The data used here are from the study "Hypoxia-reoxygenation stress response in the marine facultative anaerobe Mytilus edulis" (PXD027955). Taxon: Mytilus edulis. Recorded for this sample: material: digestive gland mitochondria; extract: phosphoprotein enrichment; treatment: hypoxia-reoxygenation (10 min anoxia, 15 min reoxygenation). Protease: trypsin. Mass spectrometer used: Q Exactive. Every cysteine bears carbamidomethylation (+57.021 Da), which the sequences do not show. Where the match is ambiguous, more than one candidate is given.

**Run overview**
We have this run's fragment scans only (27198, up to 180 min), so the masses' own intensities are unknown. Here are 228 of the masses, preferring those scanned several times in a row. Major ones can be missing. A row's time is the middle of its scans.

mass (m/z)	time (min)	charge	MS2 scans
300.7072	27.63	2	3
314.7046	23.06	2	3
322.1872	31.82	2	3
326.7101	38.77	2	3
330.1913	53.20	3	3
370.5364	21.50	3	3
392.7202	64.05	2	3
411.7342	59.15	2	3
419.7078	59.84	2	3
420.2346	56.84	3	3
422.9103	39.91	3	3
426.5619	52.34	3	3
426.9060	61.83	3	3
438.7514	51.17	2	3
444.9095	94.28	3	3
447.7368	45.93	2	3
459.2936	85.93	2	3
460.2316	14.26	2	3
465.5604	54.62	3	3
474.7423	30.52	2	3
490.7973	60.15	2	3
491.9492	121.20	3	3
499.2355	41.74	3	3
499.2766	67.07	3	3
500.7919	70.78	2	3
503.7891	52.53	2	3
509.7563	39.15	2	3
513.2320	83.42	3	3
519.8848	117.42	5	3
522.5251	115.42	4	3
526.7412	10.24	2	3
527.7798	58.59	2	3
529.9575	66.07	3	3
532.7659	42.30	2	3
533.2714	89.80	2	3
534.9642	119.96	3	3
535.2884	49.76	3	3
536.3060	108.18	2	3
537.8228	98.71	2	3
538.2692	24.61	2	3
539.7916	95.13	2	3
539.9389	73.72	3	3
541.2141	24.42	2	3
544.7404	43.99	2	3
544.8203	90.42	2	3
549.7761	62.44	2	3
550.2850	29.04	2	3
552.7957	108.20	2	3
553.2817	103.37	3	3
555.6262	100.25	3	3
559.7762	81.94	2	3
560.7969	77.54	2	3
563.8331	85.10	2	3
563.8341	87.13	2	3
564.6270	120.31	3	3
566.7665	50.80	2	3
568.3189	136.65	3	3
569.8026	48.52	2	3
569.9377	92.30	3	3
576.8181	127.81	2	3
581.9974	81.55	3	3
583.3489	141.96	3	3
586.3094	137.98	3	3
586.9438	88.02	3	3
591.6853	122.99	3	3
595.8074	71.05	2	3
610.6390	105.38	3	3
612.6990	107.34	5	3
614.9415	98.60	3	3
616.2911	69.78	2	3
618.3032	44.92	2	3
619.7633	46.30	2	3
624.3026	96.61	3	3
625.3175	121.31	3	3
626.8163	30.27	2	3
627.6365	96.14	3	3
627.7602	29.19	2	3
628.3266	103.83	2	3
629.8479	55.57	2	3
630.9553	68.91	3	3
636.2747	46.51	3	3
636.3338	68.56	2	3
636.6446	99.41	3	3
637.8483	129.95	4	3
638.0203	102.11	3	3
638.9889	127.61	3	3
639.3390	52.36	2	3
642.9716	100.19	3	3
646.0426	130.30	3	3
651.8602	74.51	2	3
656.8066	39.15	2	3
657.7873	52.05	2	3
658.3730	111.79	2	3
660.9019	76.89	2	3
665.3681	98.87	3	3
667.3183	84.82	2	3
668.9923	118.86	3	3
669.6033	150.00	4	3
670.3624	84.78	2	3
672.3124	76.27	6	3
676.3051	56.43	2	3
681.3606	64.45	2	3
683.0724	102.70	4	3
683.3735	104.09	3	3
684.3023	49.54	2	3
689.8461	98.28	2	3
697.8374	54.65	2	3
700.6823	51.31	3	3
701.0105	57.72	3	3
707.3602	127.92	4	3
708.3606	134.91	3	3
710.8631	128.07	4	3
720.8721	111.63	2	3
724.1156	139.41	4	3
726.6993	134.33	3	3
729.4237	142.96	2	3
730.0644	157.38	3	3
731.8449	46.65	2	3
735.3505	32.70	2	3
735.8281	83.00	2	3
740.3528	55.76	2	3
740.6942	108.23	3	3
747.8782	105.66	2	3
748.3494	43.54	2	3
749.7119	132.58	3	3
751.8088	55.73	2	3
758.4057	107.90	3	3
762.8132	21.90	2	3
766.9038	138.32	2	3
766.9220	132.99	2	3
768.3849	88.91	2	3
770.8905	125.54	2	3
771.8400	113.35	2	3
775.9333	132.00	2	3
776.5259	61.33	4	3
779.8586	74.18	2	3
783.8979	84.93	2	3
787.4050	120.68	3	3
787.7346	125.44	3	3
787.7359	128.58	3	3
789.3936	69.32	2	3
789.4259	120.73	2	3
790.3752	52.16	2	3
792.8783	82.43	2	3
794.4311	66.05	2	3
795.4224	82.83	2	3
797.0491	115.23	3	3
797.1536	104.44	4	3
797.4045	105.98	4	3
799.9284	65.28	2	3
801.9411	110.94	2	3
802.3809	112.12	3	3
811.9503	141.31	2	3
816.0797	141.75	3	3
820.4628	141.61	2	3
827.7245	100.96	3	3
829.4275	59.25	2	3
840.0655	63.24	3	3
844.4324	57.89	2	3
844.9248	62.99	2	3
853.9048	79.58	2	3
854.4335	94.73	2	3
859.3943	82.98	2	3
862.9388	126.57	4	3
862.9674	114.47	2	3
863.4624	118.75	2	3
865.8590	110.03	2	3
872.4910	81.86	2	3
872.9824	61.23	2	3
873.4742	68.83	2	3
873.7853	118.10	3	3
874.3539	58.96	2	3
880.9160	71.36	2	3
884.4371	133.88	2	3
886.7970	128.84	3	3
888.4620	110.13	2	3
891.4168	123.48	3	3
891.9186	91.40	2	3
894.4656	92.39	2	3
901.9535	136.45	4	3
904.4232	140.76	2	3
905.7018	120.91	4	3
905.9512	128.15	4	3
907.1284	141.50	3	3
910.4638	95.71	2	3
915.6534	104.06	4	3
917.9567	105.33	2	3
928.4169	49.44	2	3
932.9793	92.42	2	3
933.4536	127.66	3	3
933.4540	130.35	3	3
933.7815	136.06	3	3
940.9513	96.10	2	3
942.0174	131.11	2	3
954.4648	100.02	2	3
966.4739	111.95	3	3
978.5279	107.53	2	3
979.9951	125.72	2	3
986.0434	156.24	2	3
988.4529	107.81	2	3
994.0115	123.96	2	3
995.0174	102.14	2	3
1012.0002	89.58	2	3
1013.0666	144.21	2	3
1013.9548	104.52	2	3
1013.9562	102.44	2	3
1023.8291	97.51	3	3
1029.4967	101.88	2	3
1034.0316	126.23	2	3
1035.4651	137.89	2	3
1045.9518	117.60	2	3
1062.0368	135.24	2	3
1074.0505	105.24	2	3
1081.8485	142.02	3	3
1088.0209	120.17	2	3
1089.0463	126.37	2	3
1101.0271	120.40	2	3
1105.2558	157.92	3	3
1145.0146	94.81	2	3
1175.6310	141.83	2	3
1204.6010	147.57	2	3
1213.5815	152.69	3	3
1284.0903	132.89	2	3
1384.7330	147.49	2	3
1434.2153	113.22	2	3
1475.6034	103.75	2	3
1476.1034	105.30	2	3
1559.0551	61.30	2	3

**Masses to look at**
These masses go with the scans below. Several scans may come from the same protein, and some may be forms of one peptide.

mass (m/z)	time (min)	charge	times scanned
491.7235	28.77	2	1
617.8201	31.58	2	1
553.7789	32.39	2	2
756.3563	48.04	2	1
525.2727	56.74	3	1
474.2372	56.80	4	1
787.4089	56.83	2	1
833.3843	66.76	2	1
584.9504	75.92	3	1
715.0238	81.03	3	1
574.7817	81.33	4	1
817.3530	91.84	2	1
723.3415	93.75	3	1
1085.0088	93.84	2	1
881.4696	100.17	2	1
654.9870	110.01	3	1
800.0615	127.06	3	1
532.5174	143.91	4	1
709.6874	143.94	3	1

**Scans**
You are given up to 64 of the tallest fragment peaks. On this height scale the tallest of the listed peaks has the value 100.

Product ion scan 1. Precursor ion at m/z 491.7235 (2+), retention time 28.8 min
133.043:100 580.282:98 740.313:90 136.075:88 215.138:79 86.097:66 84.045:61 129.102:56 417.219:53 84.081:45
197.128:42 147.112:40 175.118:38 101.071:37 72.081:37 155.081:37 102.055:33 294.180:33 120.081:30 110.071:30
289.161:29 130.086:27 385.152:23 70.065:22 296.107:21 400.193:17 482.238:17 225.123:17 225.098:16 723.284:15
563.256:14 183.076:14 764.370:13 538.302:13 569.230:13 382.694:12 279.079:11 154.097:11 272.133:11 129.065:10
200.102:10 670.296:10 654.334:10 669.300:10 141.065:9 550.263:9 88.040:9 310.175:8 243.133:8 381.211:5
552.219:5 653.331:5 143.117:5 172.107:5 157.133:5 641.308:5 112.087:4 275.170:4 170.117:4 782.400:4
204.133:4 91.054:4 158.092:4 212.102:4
Putative IDs:
- ELCYQNR	almost certain
Source protein: Proteasome subunit beta (MEDL_34895, A0A8S3SNE4)
Ions assigned: 175.118 y1 +R, 289.161 y2 +N, 417.219 y3 +Q, 580.282 y4 +Y, 740.313 y5 +C, 243.133 b2 +EL, 158.092 y1-NH3, 272.133 y2-NH3, 400.193 y3-NH3, 563.256 y4-NH3, 723.284 y5-NH3, 225.123 b2-H2O, 385.152 b3-H2O, 102.055 a1, 215.138 a2, 84.045 E-H2O immonium, 86.097 L/I immonium, 101.071 Q immonium, 112.087 R-NH3 immonium, 133.043 C(cam) immonium, 136.075 Y immonium

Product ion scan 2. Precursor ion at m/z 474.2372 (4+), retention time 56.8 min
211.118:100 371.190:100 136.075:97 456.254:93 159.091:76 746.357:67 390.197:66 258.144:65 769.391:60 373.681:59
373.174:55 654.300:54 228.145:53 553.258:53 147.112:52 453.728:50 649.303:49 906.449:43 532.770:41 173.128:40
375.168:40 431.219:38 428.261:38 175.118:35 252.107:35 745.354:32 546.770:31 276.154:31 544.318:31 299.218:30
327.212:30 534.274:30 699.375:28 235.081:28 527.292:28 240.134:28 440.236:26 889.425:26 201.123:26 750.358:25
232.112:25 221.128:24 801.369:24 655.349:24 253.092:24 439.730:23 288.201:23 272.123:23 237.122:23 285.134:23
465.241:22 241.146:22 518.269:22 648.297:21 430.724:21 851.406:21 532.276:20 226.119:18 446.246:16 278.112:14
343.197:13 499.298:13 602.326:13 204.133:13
Putative IDs:
- ARVEAQNHWFTYNEK isolated at M+1	highly likely
Source protein: Proteasome subunit alpha type (MEDL_2383, A0A8S3PV36)
Ions assigned: 147.112 y1 +K, 276.154 y2 +E, 390.197 y3 +N, 553.258 y4 +Y, 654.300 y5 +T, 801.369 y6 +F, 228.145 b2 +AR, 327.212 b3 +V, 456.254 b4 +E, 527.292 b5 +A, 655.349 b6 +Q, 769.391 b7 +N, 906.449 b8 +H, 453.728 b8++, 546.770 b9++ +W, 258.144 y2-H2O, 373.174 y3-NH3, 211.118 b2-NH3, 889.425 b8-NH3, 299.218 a3, 428.261 a4, 499.298 a5, 252.107 internal-NH, 278.112 internal-YN, 136.075 Y immonium, 159.091 W immonium

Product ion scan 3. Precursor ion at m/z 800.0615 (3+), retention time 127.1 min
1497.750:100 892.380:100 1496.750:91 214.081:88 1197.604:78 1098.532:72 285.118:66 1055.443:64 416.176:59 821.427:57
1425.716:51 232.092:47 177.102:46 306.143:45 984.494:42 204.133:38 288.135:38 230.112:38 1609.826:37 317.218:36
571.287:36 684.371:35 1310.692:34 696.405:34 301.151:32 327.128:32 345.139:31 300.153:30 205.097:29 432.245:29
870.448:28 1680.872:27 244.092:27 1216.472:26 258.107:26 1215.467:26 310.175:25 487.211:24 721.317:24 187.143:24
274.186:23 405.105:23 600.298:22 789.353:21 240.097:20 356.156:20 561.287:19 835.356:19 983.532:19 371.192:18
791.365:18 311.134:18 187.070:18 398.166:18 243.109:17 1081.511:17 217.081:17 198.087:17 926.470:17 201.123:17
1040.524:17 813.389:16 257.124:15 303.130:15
Putative IDs:
- SGSAADTQAIADIVNYHLNFYK	almost certain
Source protein: Proteasome subunit beta (MEDL_34895, A0A8S3SNE4)
Ions assigned: 310.175 y2 +YK, 571.287 y4 +NF, 684.371 y5 +L, 821.427 y6 +H, 984.494 y7 +Y, 1098.532 y8 +N, 1197.604 y9 +V, 1310.692 y10 +I, 1425.716 y11 +D, 1496.750 y12 +A, 1609.826 y13 +I, 1680.872 y14 +A, 232.092 b3 +SGS, 303.130 b4 +A, 1081.511 y8-NH3, 214.081 b3-H2O, 285.118 b4-H2O, 356.156 b5-H2O, 230.112 internal-SAA, 258.107 internal-AAD, 300.153 internal-IAD, 301.151 internal-TQA, 327.128 internal-DTQ-H2O, 345.139 internal-DTQ, 371.192 internal-AIAD, 416.176 internal-ADTQ, 1497.750 y12 M+1
Likely also present: GFTLDQFMNQCYGNCEDLGK, 3+, precursor 799.67. Ions: 204.133 y2, 205.097 b2, 306.143 b3, 317.218 y3, 432.245 y4, 561.287 y5, 721.317 y6, 835.356 y7, 892.380 y8, 1055.443 y9, 1215.467 y10

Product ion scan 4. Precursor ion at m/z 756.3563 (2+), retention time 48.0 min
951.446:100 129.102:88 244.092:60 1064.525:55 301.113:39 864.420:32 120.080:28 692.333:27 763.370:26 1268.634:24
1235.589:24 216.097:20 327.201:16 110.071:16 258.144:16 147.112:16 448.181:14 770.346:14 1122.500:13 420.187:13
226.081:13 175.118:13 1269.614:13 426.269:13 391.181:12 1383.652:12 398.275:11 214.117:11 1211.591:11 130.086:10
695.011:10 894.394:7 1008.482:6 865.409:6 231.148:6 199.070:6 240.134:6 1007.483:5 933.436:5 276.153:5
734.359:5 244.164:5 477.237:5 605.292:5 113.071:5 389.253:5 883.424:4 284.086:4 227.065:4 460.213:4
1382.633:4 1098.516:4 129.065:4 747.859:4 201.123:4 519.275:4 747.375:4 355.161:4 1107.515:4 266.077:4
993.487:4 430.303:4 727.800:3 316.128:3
Putative IDs:
- NEGFISTASQSQSR	almost certain
Source protein: peptidylprolyl isomerase (MEDL_49013, A0A8S3TYQ9)
Ions assigned: 175.118 y1 +R, 477.237 y4 +SQS, 605.292 y5 +Q, 692.333 y6 +S, 763.370 y7 +A, 864.420 y8 +T, 951.446 y9 +S, 1064.525 y10 +I, 1211.591 y11 +F, 1268.634 y12 +G, 244.092 b2 +NE, 301.113 b3 +G, 448.181 b4 +F, 1122.500 b11, 460.213 y4-NH3, 933.436 y9-H2O, 226.081 b2-H2O, 227.065 b2-NH3, 284.086 b3-NH3, 216.097 a2, 420.187 a4, 747.859 precursor-NH3++, 201.123 internal-IS, 120.080 F immonium

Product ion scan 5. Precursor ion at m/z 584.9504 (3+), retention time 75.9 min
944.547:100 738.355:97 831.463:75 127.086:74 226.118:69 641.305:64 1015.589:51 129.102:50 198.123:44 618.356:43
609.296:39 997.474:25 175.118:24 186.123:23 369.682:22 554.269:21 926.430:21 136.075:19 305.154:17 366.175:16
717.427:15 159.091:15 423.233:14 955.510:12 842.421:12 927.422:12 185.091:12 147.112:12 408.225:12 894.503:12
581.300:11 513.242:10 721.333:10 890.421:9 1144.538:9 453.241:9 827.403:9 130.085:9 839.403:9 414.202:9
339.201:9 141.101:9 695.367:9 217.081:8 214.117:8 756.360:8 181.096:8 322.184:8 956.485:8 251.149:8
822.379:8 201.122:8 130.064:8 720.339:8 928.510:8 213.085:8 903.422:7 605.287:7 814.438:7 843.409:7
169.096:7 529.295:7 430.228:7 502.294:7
Putative IDs:
- DKDLHFASTPSMTFR	almost certain
Source protein: Reverse transcriptase domain-containing protein (MEDL_39493, A0A8S3SXN3)
Ions assigned: 175.118 y1 +R, 322.184 y2 +F, 423.233 y3 +T, 554.269 y4 +M, 641.305 y5 +S, 738.355 y6 +P, 369.682 y6++, 839.403 y7 +T, 926.430 y8 +S, 997.474 y9 +A, 1144.538 y10 +F, 609.296 b5, 305.154 b5++, 756.360 b6 +F, 827.403 b7 +A, 414.202 b7++, 720.339 y6-H2O, 721.333 y6-NH3, 822.379 y7-NH3, 226.118 b2-H2O, 581.300 a5, 366.175 internal-DLH, 513.242 internal-DLHF

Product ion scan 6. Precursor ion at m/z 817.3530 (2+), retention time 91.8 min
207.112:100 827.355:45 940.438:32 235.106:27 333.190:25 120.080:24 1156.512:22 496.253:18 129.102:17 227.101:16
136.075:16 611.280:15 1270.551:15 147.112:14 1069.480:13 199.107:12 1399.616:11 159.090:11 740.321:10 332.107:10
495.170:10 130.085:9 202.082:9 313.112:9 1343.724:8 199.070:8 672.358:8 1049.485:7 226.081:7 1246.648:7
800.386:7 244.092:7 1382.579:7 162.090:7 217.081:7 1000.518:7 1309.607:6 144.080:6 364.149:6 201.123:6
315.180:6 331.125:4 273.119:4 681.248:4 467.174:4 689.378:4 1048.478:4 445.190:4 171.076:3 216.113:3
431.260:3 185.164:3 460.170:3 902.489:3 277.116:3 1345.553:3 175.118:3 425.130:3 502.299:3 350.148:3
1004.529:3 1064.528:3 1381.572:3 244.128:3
Putative IDs:
- SFENSEISEDYWK	almost certain
Source protein: Reverse transcriptase domain-containing protein (MEDL_39493, A0A8S3SXN3)
Ions assigned: 147.112 y1 +K, 333.190 y2 +W, 496.253 y3 +Y, 611.280 y4 +D, 740.321 y5 +E, 827.355 y6 +S, 940.438 y7 +I, 1069.480 y8 +E, 1156.512 y9 +S, 1270.551 y10 +N, 235.106 b2 +SF, 364.149 b3 +E, 129.102 y1-H2O, 130.085 y1-NH3, 315.180 y2-H2O, 1382.579 y11-NH3, 207.112 a2, 199.070 internal-SE-H2O, 201.123 internal-IS, 202.082 internal-NS, 217.081 internal-SE, 226.081 internal-EN-H2O, 244.092 internal-EN, 277.116 internal-FE, 313.112 internal-ENS-H2O, 331.125 internal-ENS, 332.107 internal-SED, 350.148 internal-YW, 445.190 internal-ISED, 495.170 internal-SEDY, 120.080 F immonium, 136.075 Y immonium, 159.090 W immonium

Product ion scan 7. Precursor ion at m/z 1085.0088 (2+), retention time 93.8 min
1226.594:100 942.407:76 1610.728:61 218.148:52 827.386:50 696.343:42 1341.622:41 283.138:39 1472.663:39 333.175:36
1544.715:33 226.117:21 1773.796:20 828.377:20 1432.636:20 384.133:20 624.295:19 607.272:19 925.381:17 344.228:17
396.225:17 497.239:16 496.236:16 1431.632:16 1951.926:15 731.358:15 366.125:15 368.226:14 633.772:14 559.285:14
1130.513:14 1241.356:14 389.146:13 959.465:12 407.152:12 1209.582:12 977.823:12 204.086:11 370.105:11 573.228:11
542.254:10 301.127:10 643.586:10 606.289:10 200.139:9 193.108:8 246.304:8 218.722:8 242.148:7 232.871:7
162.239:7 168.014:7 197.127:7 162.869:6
Putative IDs:
- GPQLYHMDPSGTFIQYDAK isolated at M+1	almost certain
Source protein: Proteasome subunit alpha type (MEDL_2383, A0A8S3PV36)
Ions assigned: 218.148 y2 +AK, 333.175 y3 +D, 496.236 y4 +Y, 624.295 y5 +Q, 1226.594 y11, 1341.622 y12 +D, 1472.663 y13 +M, 283.138 b3 +GPQ, 396.225 b4 +L, 559.285 b5 +Y, 696.343 b6 +H, 827.386 b7 +M, 942.407 b8 +D, 1431.632 b13, 1544.715 b14 +I, 200.139 y2-H2O, 606.289 y5-H2O, 607.272 y5-NH3, 1209.582 y11-NH3, 542.254 b5-NH3, 925.381 b8-NH3, 633.772 b12-H2O++, 828.377 b15-NH3++, 368.226 a4, 226.117 internal-PQ, 242.148 internal-QL, 301.127 internal-YH, 384.133 internal-HMD, 407.152 internal-QYD, 1432.636 b13 M+1

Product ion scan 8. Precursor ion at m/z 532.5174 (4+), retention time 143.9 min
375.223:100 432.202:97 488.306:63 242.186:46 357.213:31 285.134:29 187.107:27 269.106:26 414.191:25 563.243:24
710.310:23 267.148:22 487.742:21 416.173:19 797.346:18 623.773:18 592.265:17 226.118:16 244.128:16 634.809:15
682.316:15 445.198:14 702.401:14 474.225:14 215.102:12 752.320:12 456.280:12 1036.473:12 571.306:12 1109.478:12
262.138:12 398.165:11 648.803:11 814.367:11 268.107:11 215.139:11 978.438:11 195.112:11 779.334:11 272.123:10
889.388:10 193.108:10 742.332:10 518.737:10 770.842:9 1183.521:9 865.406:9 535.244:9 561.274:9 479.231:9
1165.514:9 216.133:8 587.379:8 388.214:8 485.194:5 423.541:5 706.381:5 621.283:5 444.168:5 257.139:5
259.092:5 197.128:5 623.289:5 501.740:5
Putative IDs:
- FFHMFSKEELEDVIKDI	almost certain
Source protein: Proteasome subunit alpha type (MEDL_2383, A0A8S3PV36)
Ions assigned: 375.223 y3 +KDI, 488.306 y4 +I, 587.379 y5 +V, 702.401 y6 +D, 432.202 b3 +FFH, 563.243 b4 +M, 710.310 b5 +F, 797.346 b6 +S, 1183.521 b9 +KEE, 592.265 b9++, 648.803 b10++ +L, 770.842 b12++ +ED, 357.213 y3-H2O, 414.191 b3-H2O, 779.334 b6-H2O, 1036.473 b8-H2O, 518.737 b8-H2O++, 1165.514 b9-H2O, 267.148 a2, 535.244 a4, 682.316 a5, 187.107 internal-DV-CO, 215.102 internal-DV, 216.133 internal-SK, 242.186 internal-IK, 244.128 internal-KD, 257.139 internal-FH-CO, 259.092 internal-EE, 269.106 internal-HM, 285.134 internal-FH, 416.173 internal-FHM, 456.280 internal-DVIK

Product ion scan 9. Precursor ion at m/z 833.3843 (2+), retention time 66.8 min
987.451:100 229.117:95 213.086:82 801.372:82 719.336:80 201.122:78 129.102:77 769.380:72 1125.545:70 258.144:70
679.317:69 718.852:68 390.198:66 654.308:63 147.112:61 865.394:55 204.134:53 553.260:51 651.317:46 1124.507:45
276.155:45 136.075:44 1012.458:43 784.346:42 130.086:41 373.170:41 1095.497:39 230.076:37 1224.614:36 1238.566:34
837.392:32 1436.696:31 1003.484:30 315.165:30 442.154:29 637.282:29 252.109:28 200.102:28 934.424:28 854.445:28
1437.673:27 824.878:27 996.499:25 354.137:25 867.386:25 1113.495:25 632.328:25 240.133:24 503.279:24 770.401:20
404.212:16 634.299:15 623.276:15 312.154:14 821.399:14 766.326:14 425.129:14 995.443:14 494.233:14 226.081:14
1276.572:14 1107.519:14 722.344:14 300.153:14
Putative IDs:
- VEAQNHWFTYNEK	almost certain
Source protein: Proteasome subunit alpha type (MEDL_2383, A0A8S3PV36)
Ions assigned: 147.112 y1 +K, 276.155 y2 +E, 390.198 y3 +N, 553.260 y4 +Y, 654.308 y5 +T, 801.372 y6 +F, 987.451 y7 +W, 494.233 y7++, 1124.507 y8 +H, 1238.566 y9 +N, 1437.673 y11 +AQ, 719.336 y11++, 229.117 b2 +VE, 300.153 b3 +A, 679.317 b6 +QNH, 865.394 b7 +W, 1012.458 b8 +F, 1113.495 b9 +T, 1276.572 b10 +Y, 129.102 y1-H2O, 130.086 y1-NH3, 258.144 y2-H2O, 373.170 y3-NH3, 637.282 y5-NH3, 784.346 y6-NH3, 995.443 b8-NH3, 1095.497 b9-H2O, 201.122 a2, 651.317 a6, 824.878 precursor-NH3++, 200.102 internal-AQ, 252.109 internal-NH, 136.075 Y immonium

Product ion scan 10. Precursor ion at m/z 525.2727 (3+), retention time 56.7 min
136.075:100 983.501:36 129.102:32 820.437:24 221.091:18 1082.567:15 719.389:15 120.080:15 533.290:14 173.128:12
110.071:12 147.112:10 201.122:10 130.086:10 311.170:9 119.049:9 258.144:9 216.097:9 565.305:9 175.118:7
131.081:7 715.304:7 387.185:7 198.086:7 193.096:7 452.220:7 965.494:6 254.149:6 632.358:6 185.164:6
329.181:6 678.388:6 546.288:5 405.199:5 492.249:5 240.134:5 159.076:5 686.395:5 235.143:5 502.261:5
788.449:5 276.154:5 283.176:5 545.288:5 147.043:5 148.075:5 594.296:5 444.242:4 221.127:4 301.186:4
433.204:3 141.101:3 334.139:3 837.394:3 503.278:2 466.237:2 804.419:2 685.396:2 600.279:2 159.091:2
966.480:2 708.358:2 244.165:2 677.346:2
Putative IDs:
- YGASLVYTSVKEEK	almost certain
Source protein: Dynein light intermediate chain (MEDL_25344, A0A8S3RSU2)
Ions assigned: 147.112 y1 +K, 276.154 y2 +E, 405.199 y3 +E, 533.290 y4 +K, 632.358 y5 +V, 719.389 y6 +S, 820.437 y7 +T, 983.501 y8 +Y, 1082.567 y9 +V, 221.091 b2 +YG, 129.102 y1-H2O, 130.086 y1-NH3, 258.144 y2-H2O, 387.185 y3-H2O, 965.494 y8-H2O, 966.480 y8-NH3, 193.096 a2, 131.081 internal-AS-CO, 159.076 internal-AS, 173.128 internal-SL-CO, 198.086 internal-GAS-H2O, 201.122 internal-SL, 216.097 internal-GAS, 329.181 internal-GASL, 444.242 internal-SVKE, 136.075 Y immonium

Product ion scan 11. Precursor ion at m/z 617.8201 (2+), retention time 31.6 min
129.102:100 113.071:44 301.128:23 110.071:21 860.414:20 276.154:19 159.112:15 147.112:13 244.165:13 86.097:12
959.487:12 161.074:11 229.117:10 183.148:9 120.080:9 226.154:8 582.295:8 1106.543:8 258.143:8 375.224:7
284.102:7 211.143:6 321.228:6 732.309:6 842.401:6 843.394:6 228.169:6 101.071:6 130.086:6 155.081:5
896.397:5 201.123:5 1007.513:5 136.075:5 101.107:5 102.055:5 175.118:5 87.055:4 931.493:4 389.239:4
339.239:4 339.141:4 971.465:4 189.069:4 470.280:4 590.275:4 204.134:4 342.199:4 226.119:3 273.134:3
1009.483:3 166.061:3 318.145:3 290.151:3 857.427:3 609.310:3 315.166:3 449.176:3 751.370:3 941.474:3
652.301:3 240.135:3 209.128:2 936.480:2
Putative IDs:
- KPLMSTSDVKE	almost certain
Source protein: Immunoglobulin subtype domain-containing protein (MEDL_15729, A0A8S3QXD6)
Ions assigned: 276.154 y2 +KE, 375.224 y3 +V, 896.397 y8, 1009.483 y9 +L, 1106.543 y10 +P, 226.154 b2 +KP, 339.239 b3 +L, 470.280 b4 +M, 860.414 b8, 959.487 b9 +V, 258.143 y2-H2O, 209.128 b2-NH3, 321.228 b3-H2O, 842.401 b8-H2O, 843.394 b8-NH3, 941.474 b9-H2O, 101.107 a1, 931.493 a9, 609.310 precursor-NH3++, 86.097 L/I immonium, 102.055 E immonium

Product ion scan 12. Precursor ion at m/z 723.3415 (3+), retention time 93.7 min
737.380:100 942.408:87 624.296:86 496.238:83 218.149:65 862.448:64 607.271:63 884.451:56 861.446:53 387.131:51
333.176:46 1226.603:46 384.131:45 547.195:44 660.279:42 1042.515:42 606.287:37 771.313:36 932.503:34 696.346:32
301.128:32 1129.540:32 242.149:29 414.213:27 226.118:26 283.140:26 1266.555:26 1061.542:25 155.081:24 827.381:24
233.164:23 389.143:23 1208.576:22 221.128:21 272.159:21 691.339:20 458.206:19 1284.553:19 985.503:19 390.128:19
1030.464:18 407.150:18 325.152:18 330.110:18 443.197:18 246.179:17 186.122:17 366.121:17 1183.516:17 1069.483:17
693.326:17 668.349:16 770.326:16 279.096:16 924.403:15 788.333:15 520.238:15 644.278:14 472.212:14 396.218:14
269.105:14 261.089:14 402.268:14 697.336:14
Putative IDs:
- GPQLYHMDPSGTFIQYDAK	almost certain
Source protein: Proteasome subunit alpha type (MEDL_2383, A0A8S3PV36)
Ions assigned: 218.149 y2 +AK, 333.176 y3 +D, 496.238 y4 +Y, 624.296 y5 +Q, 737.380 y6 +I, 884.451 y7 +F, 985.503 y8 +T, 1042.515 y9 +G, 1129.540 y10 +S, 1226.603 y11 +P, 155.081 b2 +GP, 283.140 b3 +Q, 396.218 b4 +L, 696.346 b6 +YH, 827.381 b7 +M, 942.408 b8 +D, 520.238 b9++ +P, 1183.516 b11 +SG, 1284.553 b12 +T, 606.287 y5-H2O, 607.271 y5-NH3, 1208.576 y11-H2O, 924.403 b8-H2O, 1266.555 b12-H2O, 668.349 a6, 226.118 internal-PQ, 242.149 internal-QL, 269.105 internal-HM, 279.096 internal-YD, 301.128 internal-YH, 384.131 internal-HMD, 414.213 internal-LYH, 547.195 internal-YHMD

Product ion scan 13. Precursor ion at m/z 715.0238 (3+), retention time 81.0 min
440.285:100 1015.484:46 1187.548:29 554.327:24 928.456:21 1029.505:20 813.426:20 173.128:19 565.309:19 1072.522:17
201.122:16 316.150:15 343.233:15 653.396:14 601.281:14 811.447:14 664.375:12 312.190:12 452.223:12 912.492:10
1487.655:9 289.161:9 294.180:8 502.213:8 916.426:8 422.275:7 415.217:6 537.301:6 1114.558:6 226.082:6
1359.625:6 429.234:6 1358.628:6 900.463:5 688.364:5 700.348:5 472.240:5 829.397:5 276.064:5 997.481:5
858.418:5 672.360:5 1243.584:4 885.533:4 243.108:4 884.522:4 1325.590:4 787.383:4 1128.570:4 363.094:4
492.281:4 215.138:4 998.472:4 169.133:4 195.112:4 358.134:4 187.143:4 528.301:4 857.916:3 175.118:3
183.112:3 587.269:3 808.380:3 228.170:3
Putative IDs:
- ISIDVKEDEVSDCVNPPVK	almost certain
Source protein: Immunoglobulin subtype domain-containing protein (MEDL_15729, A0A8S3QXD6)
Ions assigned: 343.233 y3 +PVK, 440.285 y4 +P, 554.327 y5 +N, 653.396 y6 +V, 813.426 y7 +C, 928.456 y8 +D, 1015.484 y9 +S, 1114.558 y10 +V, 1243.584 y11 +E, 1358.628 y12 +D, 1487.655 y13 +E, 808.380 y14++ +K, 857.916 y15++ +V, 201.122 b2 +IS, 429.234 b4 +ID, 528.301 b5 +V, 900.463 b8 +KED, 1029.505 b9 +E, 1128.570 b10 +V, 228.170 y2-H2O, 422.275 y4-H2O, 537.301 y5-NH3, 997.481 y9-H2O, 183.112 b2-H2O, 173.128 a2, 195.112 internal-PP, 276.064 internal-DC, 294.180 internal-PPV, 316.150 internal-SID, 363.094 internal-SDC, 415.217 internal-SIDV, 472.240 internal-DVKE, 502.213 internal-KEDE, 858.418 y15++ M+1, 1359.625 y12 M+1

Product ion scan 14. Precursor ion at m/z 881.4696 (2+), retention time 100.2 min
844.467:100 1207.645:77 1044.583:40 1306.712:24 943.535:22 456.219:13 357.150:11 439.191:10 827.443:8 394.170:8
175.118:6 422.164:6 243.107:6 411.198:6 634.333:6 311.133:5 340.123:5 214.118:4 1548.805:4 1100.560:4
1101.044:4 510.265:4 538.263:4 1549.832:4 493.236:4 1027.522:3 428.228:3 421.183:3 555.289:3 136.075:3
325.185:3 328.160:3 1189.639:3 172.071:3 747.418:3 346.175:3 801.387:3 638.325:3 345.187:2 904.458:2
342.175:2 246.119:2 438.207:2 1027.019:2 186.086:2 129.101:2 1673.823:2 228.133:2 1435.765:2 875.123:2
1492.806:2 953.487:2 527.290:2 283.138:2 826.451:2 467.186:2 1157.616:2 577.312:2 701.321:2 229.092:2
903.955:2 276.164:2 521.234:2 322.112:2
Putative IDs:
- VNGGQVYTVPLGGMLTR	almost certain
Source protein: Proteasome subunit beta (MEDL_34895, A0A8S3SNE4)
Ions assigned: 175.118 y1 +R, 276.164 y2 +T, 577.312 y5 +GML, 634.333 y6 +G, 747.418 y7 +L, 844.467 y8 +P, 943.535 y9 +V, 1044.583 y10 +T, 1207.645 y11 +Y, 1306.712 y12 +V, 1548.805 y15 +GGQ, 214.118 b2 +VN, 328.160 b4 +GG, 456.219 b5 +Q, 555.289 b6 +V, 826.451 y8-H2O, 827.443 y8-NH3, 1189.639 y11-H2O, 311.133 b4-NH3, 438.207 b5-H2O, 439.191 b5-NH3, 538.263 b6-NH3, 701.321 b7-NH3, 801.387 b8-H2O, 527.290 a6, 172.071 internal-NG, 186.086 internal-GQ, 228.133 internal-QV, 229.092 internal-NGG, 243.107 internal-GGQ, 325.185 internal-PLGG, 342.175 internal-GGQV, 357.150 internal-NGGQ, 136.075 Y immonium

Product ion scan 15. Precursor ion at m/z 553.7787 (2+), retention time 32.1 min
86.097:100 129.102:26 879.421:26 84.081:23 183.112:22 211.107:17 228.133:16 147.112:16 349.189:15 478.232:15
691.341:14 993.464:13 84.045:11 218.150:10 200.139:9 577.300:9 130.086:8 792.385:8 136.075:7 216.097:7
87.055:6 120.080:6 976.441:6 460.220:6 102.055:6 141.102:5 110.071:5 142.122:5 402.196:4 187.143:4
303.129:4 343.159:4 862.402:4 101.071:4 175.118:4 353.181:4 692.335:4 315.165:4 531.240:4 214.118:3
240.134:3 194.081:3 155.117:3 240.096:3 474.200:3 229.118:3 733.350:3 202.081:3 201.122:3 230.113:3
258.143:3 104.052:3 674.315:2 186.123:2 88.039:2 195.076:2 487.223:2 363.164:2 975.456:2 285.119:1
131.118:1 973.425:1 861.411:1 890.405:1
Putative IDs:
- LNSTNVEMAK	almost certain
Source protein: Proteasome subunit alpha type (MEDL_2383, A0A8S3PV36)
Ions assigned: 147.112 y1 +K, 218.150 y2 +A, 349.189 y3 +M, 478.232 y4 +E, 577.300 y5 +V, 691.341 y6 +N, 792.385 y7 +T, 879.421 y8 +S, 993.464 y9 +N, 228.133 b2 +LN, 315.165 b3 +S, 129.102 y1-H2O, 130.086 y1-NH3, 201.122 y2-NH3, 460.220 y4-H2O, 674.315 y6-NH3, 861.411 y8-H2O, 862.402 y8-NH3, 975.456 y9-H2O, 976.441 y9-NH3, 211.107 b2-NH3, 200.139 a2, 186.123 internal-NV-CO, 202.081 internal-NS, 214.118 internal-NV, 216.097 internal-TN, 229.118 internal-VE, 285.119 internal-NST-H2O, 303.129 internal-NST, 343.159 internal-NVE, 402.196 internal-STNV, 474.200 internal-NVEM, 84.045 E-H2O immonium, 84.081 K-NH3 immonium, 86.097 L/I immonium, 87.055 N immonium, 102.055 E immonium, 104.052 M immonium

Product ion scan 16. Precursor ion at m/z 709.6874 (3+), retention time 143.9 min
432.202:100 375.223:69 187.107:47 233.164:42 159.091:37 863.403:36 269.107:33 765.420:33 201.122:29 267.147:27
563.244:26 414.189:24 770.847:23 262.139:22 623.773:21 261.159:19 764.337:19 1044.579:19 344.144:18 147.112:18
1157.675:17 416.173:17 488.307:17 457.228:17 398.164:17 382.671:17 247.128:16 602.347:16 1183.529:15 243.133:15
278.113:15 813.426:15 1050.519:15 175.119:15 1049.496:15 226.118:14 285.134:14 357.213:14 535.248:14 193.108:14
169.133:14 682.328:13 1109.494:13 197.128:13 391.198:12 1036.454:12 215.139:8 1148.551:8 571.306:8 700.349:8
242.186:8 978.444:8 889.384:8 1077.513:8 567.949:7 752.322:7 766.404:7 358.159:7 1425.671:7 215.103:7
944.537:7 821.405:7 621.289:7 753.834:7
Same neutral mass as scan 8, at another charge and at about the same time. Shared peaks include scan 8's b3, b4, b9, b12++, y3 and y4.
Putative IDs:
- FFHMFSKEELEDVIKDI	almost certain
Source protein: Proteasome subunit alpha type (MEDL_2383, A0A8S3PV36)
Ions assigned: 247.128 y2 +DI, 375.223 y3 +K, 488.307 y4 +I, 944.537 y8, 432.202 b3 +FFH, 563.244 b4 +M, 1183.529 b9, 1425.671 b11 +LE, 770.847 b12++ +D, 357.213 y3-H2O, 813.426 y7-H2O, 414.189 b3-H2O, 1036.454 b8-H2O, 267.147 a2, 535.248 a4, 344.144 internal-EDV, 358.159 internal-LED, 416.173 internal-FHM, 457.228 internal-LEDV

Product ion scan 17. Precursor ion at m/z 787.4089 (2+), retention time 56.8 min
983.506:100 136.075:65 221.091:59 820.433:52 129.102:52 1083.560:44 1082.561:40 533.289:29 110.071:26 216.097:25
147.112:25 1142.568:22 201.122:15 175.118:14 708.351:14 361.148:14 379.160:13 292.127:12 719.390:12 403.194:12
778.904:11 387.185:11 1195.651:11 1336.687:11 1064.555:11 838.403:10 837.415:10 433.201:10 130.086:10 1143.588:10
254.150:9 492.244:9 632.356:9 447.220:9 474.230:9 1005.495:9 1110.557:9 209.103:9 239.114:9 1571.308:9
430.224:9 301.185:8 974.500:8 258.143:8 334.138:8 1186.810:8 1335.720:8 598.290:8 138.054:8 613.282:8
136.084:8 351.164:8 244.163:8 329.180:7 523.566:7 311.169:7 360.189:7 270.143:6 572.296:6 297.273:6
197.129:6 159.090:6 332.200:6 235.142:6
Same neutral mass as scan 10, in a different charge state and at about the same time. Recurring here: scan 10's b2, y1, y4, y5, y6, y7, y8 and y9.
Putative IDs:
- YGASLVYTSVKEEK	almost certain
Source protein: Dynein light intermediate chain (MEDL_25344, A0A8S3RSU2)
Ions assigned: 147.112 y1 +K, 533.289 y4 +KEE, 632.356 y5 +V, 719.390 y6 +S, 820.433 y7 +T, 983.506 y8 +Y, 1082.561 y9 +V, 1195.651 y10 +L, 221.091 b2 +YG, 292.127 b3 +A, 379.160 b4 +S, 492.244 b5 +L, 129.102 y1-H2O, 130.086 y1-NH3, 258.143 y2-H2O, 387.185 y3-H2O, 1064.555 y9-H2O, 1335.720 y12-H2O, 1336.687 y12-NH3, 361.148 b4-H2O, 474.230 b5-H2O, 837.415 b8-H2O, 351.164 a4, 778.904 precursor-NH3++, 201.122 internal-SL, 216.097 internal-GAS, 329.180 internal-GASL, 136.075 Y immonium, 1083.560 y9 M+1

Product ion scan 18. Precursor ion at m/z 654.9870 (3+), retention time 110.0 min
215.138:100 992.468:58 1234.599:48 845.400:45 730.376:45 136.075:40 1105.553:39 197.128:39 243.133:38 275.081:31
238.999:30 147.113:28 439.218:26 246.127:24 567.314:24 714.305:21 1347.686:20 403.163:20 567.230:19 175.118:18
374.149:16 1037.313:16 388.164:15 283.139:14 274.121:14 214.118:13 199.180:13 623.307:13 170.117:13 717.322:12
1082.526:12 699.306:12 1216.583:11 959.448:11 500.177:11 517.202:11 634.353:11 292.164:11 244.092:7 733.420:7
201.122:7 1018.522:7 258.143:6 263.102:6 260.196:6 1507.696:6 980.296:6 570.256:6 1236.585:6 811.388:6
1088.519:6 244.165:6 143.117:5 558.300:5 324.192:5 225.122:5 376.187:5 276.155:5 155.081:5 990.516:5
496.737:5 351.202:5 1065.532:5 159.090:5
Putative IDs:
- EIVNCLELFDYKYEK	almost certain
Source protein: Reverse transcriptase domain-containing protein (MEDL_39493, A0A8S3SXN3)
Ions assigned: 147.113 y1 +K, 276.155 y2 +E, 439.218 y3 +Y, 567.314 y4 +K, 730.376 y5 +Y, 845.400 y6 +D, 992.468 y7 +F, 496.737 y7++, 1105.553 y8 +L, 1234.599 y9 +E, 1347.686 y10 +L, 1507.696 y11 +C, 811.388 y12++ +N, 243.133 b2 +EI, 258.143 y2-H2O, 1088.519 y8-NH3, 1216.583 y9-H2O, 225.122 b2-H2O, 324.192 b3-H2O, 215.138 a2, 214.118 internal-VN, 246.127 internal-CL-CO, 263.102 internal-FD, 274.121 internal-CL, 275.081 internal-NC, 292.164 internal-YK, 374.149 internal-VNC, 376.187 internal-LFD, 388.164 internal-NCL, 403.163 internal-CLE, 570.256 internal-DYKY, 136.075 Y immonium

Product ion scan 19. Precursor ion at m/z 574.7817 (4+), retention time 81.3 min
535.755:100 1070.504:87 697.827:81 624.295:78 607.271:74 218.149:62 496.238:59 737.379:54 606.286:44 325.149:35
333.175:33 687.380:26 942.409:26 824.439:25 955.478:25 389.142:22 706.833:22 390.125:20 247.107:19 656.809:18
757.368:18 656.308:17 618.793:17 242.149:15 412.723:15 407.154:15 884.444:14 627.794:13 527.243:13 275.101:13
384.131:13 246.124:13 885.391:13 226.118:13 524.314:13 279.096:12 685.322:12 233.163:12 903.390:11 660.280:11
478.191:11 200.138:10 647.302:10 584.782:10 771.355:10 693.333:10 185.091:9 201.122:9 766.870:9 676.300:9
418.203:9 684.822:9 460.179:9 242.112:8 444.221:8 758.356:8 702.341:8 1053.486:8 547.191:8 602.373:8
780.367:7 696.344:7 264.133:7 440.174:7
Relative to scan 12, this peptide measures about 128.10 Da heavier. Recurring here: scan 12's y2, y3, y4, y5, y6 and y7. Moved by the same mass: that scan's b4 to 524.314 (b5 here), b6 to 824.439 (b7 here), b7 to 955.478 (b8 here), b8 to 1070.504 (b9 here).
Putative IDs:
- KGPQLYHMDPSGTFIQYDAK	almost certain
Source protein: Proteasome subunit alpha type (MEDL_2383, A0A8S3PV36)
Ions assigned: 218.149 y2 +AK, 333.175 y3 +D, 496.238 y4 +Y, 624.295 y5 +Q, 737.379 y6 +I, 884.444 y7 +F, 524.314 b5, 687.380 b6 +Y, 824.439 b7 +H, 412.723 b7++, 955.478 b8 +M, 1070.504 b9 +D, 535.755 b9++, 627.794 b11++ +PS, 656.308 b12++ +G, 706.833 b13++ +T, 780.367 b14++ +F, 200.138 y2-H2O, 201.122 y2-NH3, 606.286 y5-H2O, 607.271 y5-NH3, 1053.486 b9-NH3, 527.243 b9-NH3++, 618.793 b11-H2O++, 647.302 b12-H2O++, 697.827 b13-H2O++, 771.355 b14-H2O++, 185.091 internal-PS, 226.118 internal-PQ, 242.112 internal-PSG, 242.149 internal-QL, 279.096 internal-YD, 384.131 internal-HMD, 407.154 internal-QYD, 478.191 internal-QYDA, 547.191 internal-YHMD, 656.809 b12++ M+1

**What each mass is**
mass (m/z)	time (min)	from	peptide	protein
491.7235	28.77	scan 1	ELCYQNR	Proteasome subunit beta (A0A8S3SNE4)
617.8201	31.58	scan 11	KPLMSTSDVKE	Immunoglobulin subtype domain-containing protein (A0A8S3QXD6)
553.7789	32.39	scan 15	LNSTNVEMAK	Proteasome subunit alpha type (A0A8S3PV36)
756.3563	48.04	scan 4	NEGFISTASQSQSR	peptidylprolyl isomerase (A0A8S3TYQ9)
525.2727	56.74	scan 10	YGASLVYTSVKEEK	Dynein light intermediate chain (A0A8S3RSU2)
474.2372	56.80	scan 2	ARVEAQNHWFTYNEK isolated at M+1	Proteasome subunit alpha type (A0A8S3PV36)
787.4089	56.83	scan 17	YGASLVYTSVKEEK	Dynein light intermediate chain (A0A8S3RSU2)
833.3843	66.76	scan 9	VEAQNHWFTYNEK	Proteasome subunit alpha type (A0A8S3PV36)
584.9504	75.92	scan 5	DKDLHFASTPSMTFR	Reverse transcriptase domain-containing protein (A0A8S3SXN3)
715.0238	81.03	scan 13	ISIDVKEDEVSDCVNPPVK	Immunoglobulin subtype domain-containing protein (A0A8S3QXD6)
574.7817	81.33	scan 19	KGPQLYHMDPSGTFIQYDAK	Proteasome subunit alpha type (A0A8S3PV36)
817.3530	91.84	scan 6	SFENSEISEDYWK	Reverse transcriptase domain-containing protein (A0A8S3SXN3)
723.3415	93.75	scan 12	GPQLYHMDPSGTFIQYDAK	Proteasome subunit alpha type (A0A8S3PV36)
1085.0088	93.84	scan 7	GPQLYHMDPSGTFIQYDAK isolated at M+1	Proteasome subunit alpha type (A0A8S3PV36)
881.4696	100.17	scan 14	VNGGQVYTVPLGGMLTR	Proteasome subunit beta (A0A8S3SNE4)
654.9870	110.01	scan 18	EIVNCLELFDYKYEK	Reverse transcriptase domain-containing protein (A0A8S3SXN3)
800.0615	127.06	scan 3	SGSAADTQAIADIVNYHLNFYK	Proteasome subunit beta (A0A8S3SNE4)
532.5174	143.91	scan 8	FFHMFSKEELEDVIKDI	Proteasome subunit alpha type (A0A8S3PV36)
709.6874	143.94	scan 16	FFHMFSKEELEDVIKDI	Proteasome subunit alpha type (A0A8S3PV36)

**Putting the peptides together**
- Scans 1, 3 and 14: 3 peptides of Proteasome subunit beta (MEDL_34895, A0A8S3SNE4). These scans cover residues 63-84, 102-108 and 123-139 of its 218 residues.
- Scans 2, 7, 8, 9, 12, 15, 16 and 19: 6 peptides of Proteasome subunit alpha type (MEDL_2383, A0A8S3PV36). These scans cover residues 76-90, 133-152, 194-203 and 209-225 of its 225 residues.
- Scans 5, 6 and 18: 3 peptides of Reverse transcriptase domain-containing protein (MEDL_39493, A0A8S3SXN3). These scans cover residues 194-221 and 444-458 of its 508 residues.
- Scans 11 and 13: 2 peptides of Immunoglobulin subtype domain-containing protein (MEDL_15729, A0A8S3QXD6). These scans cover residues 23-41 and 262-272 of its 272 residues.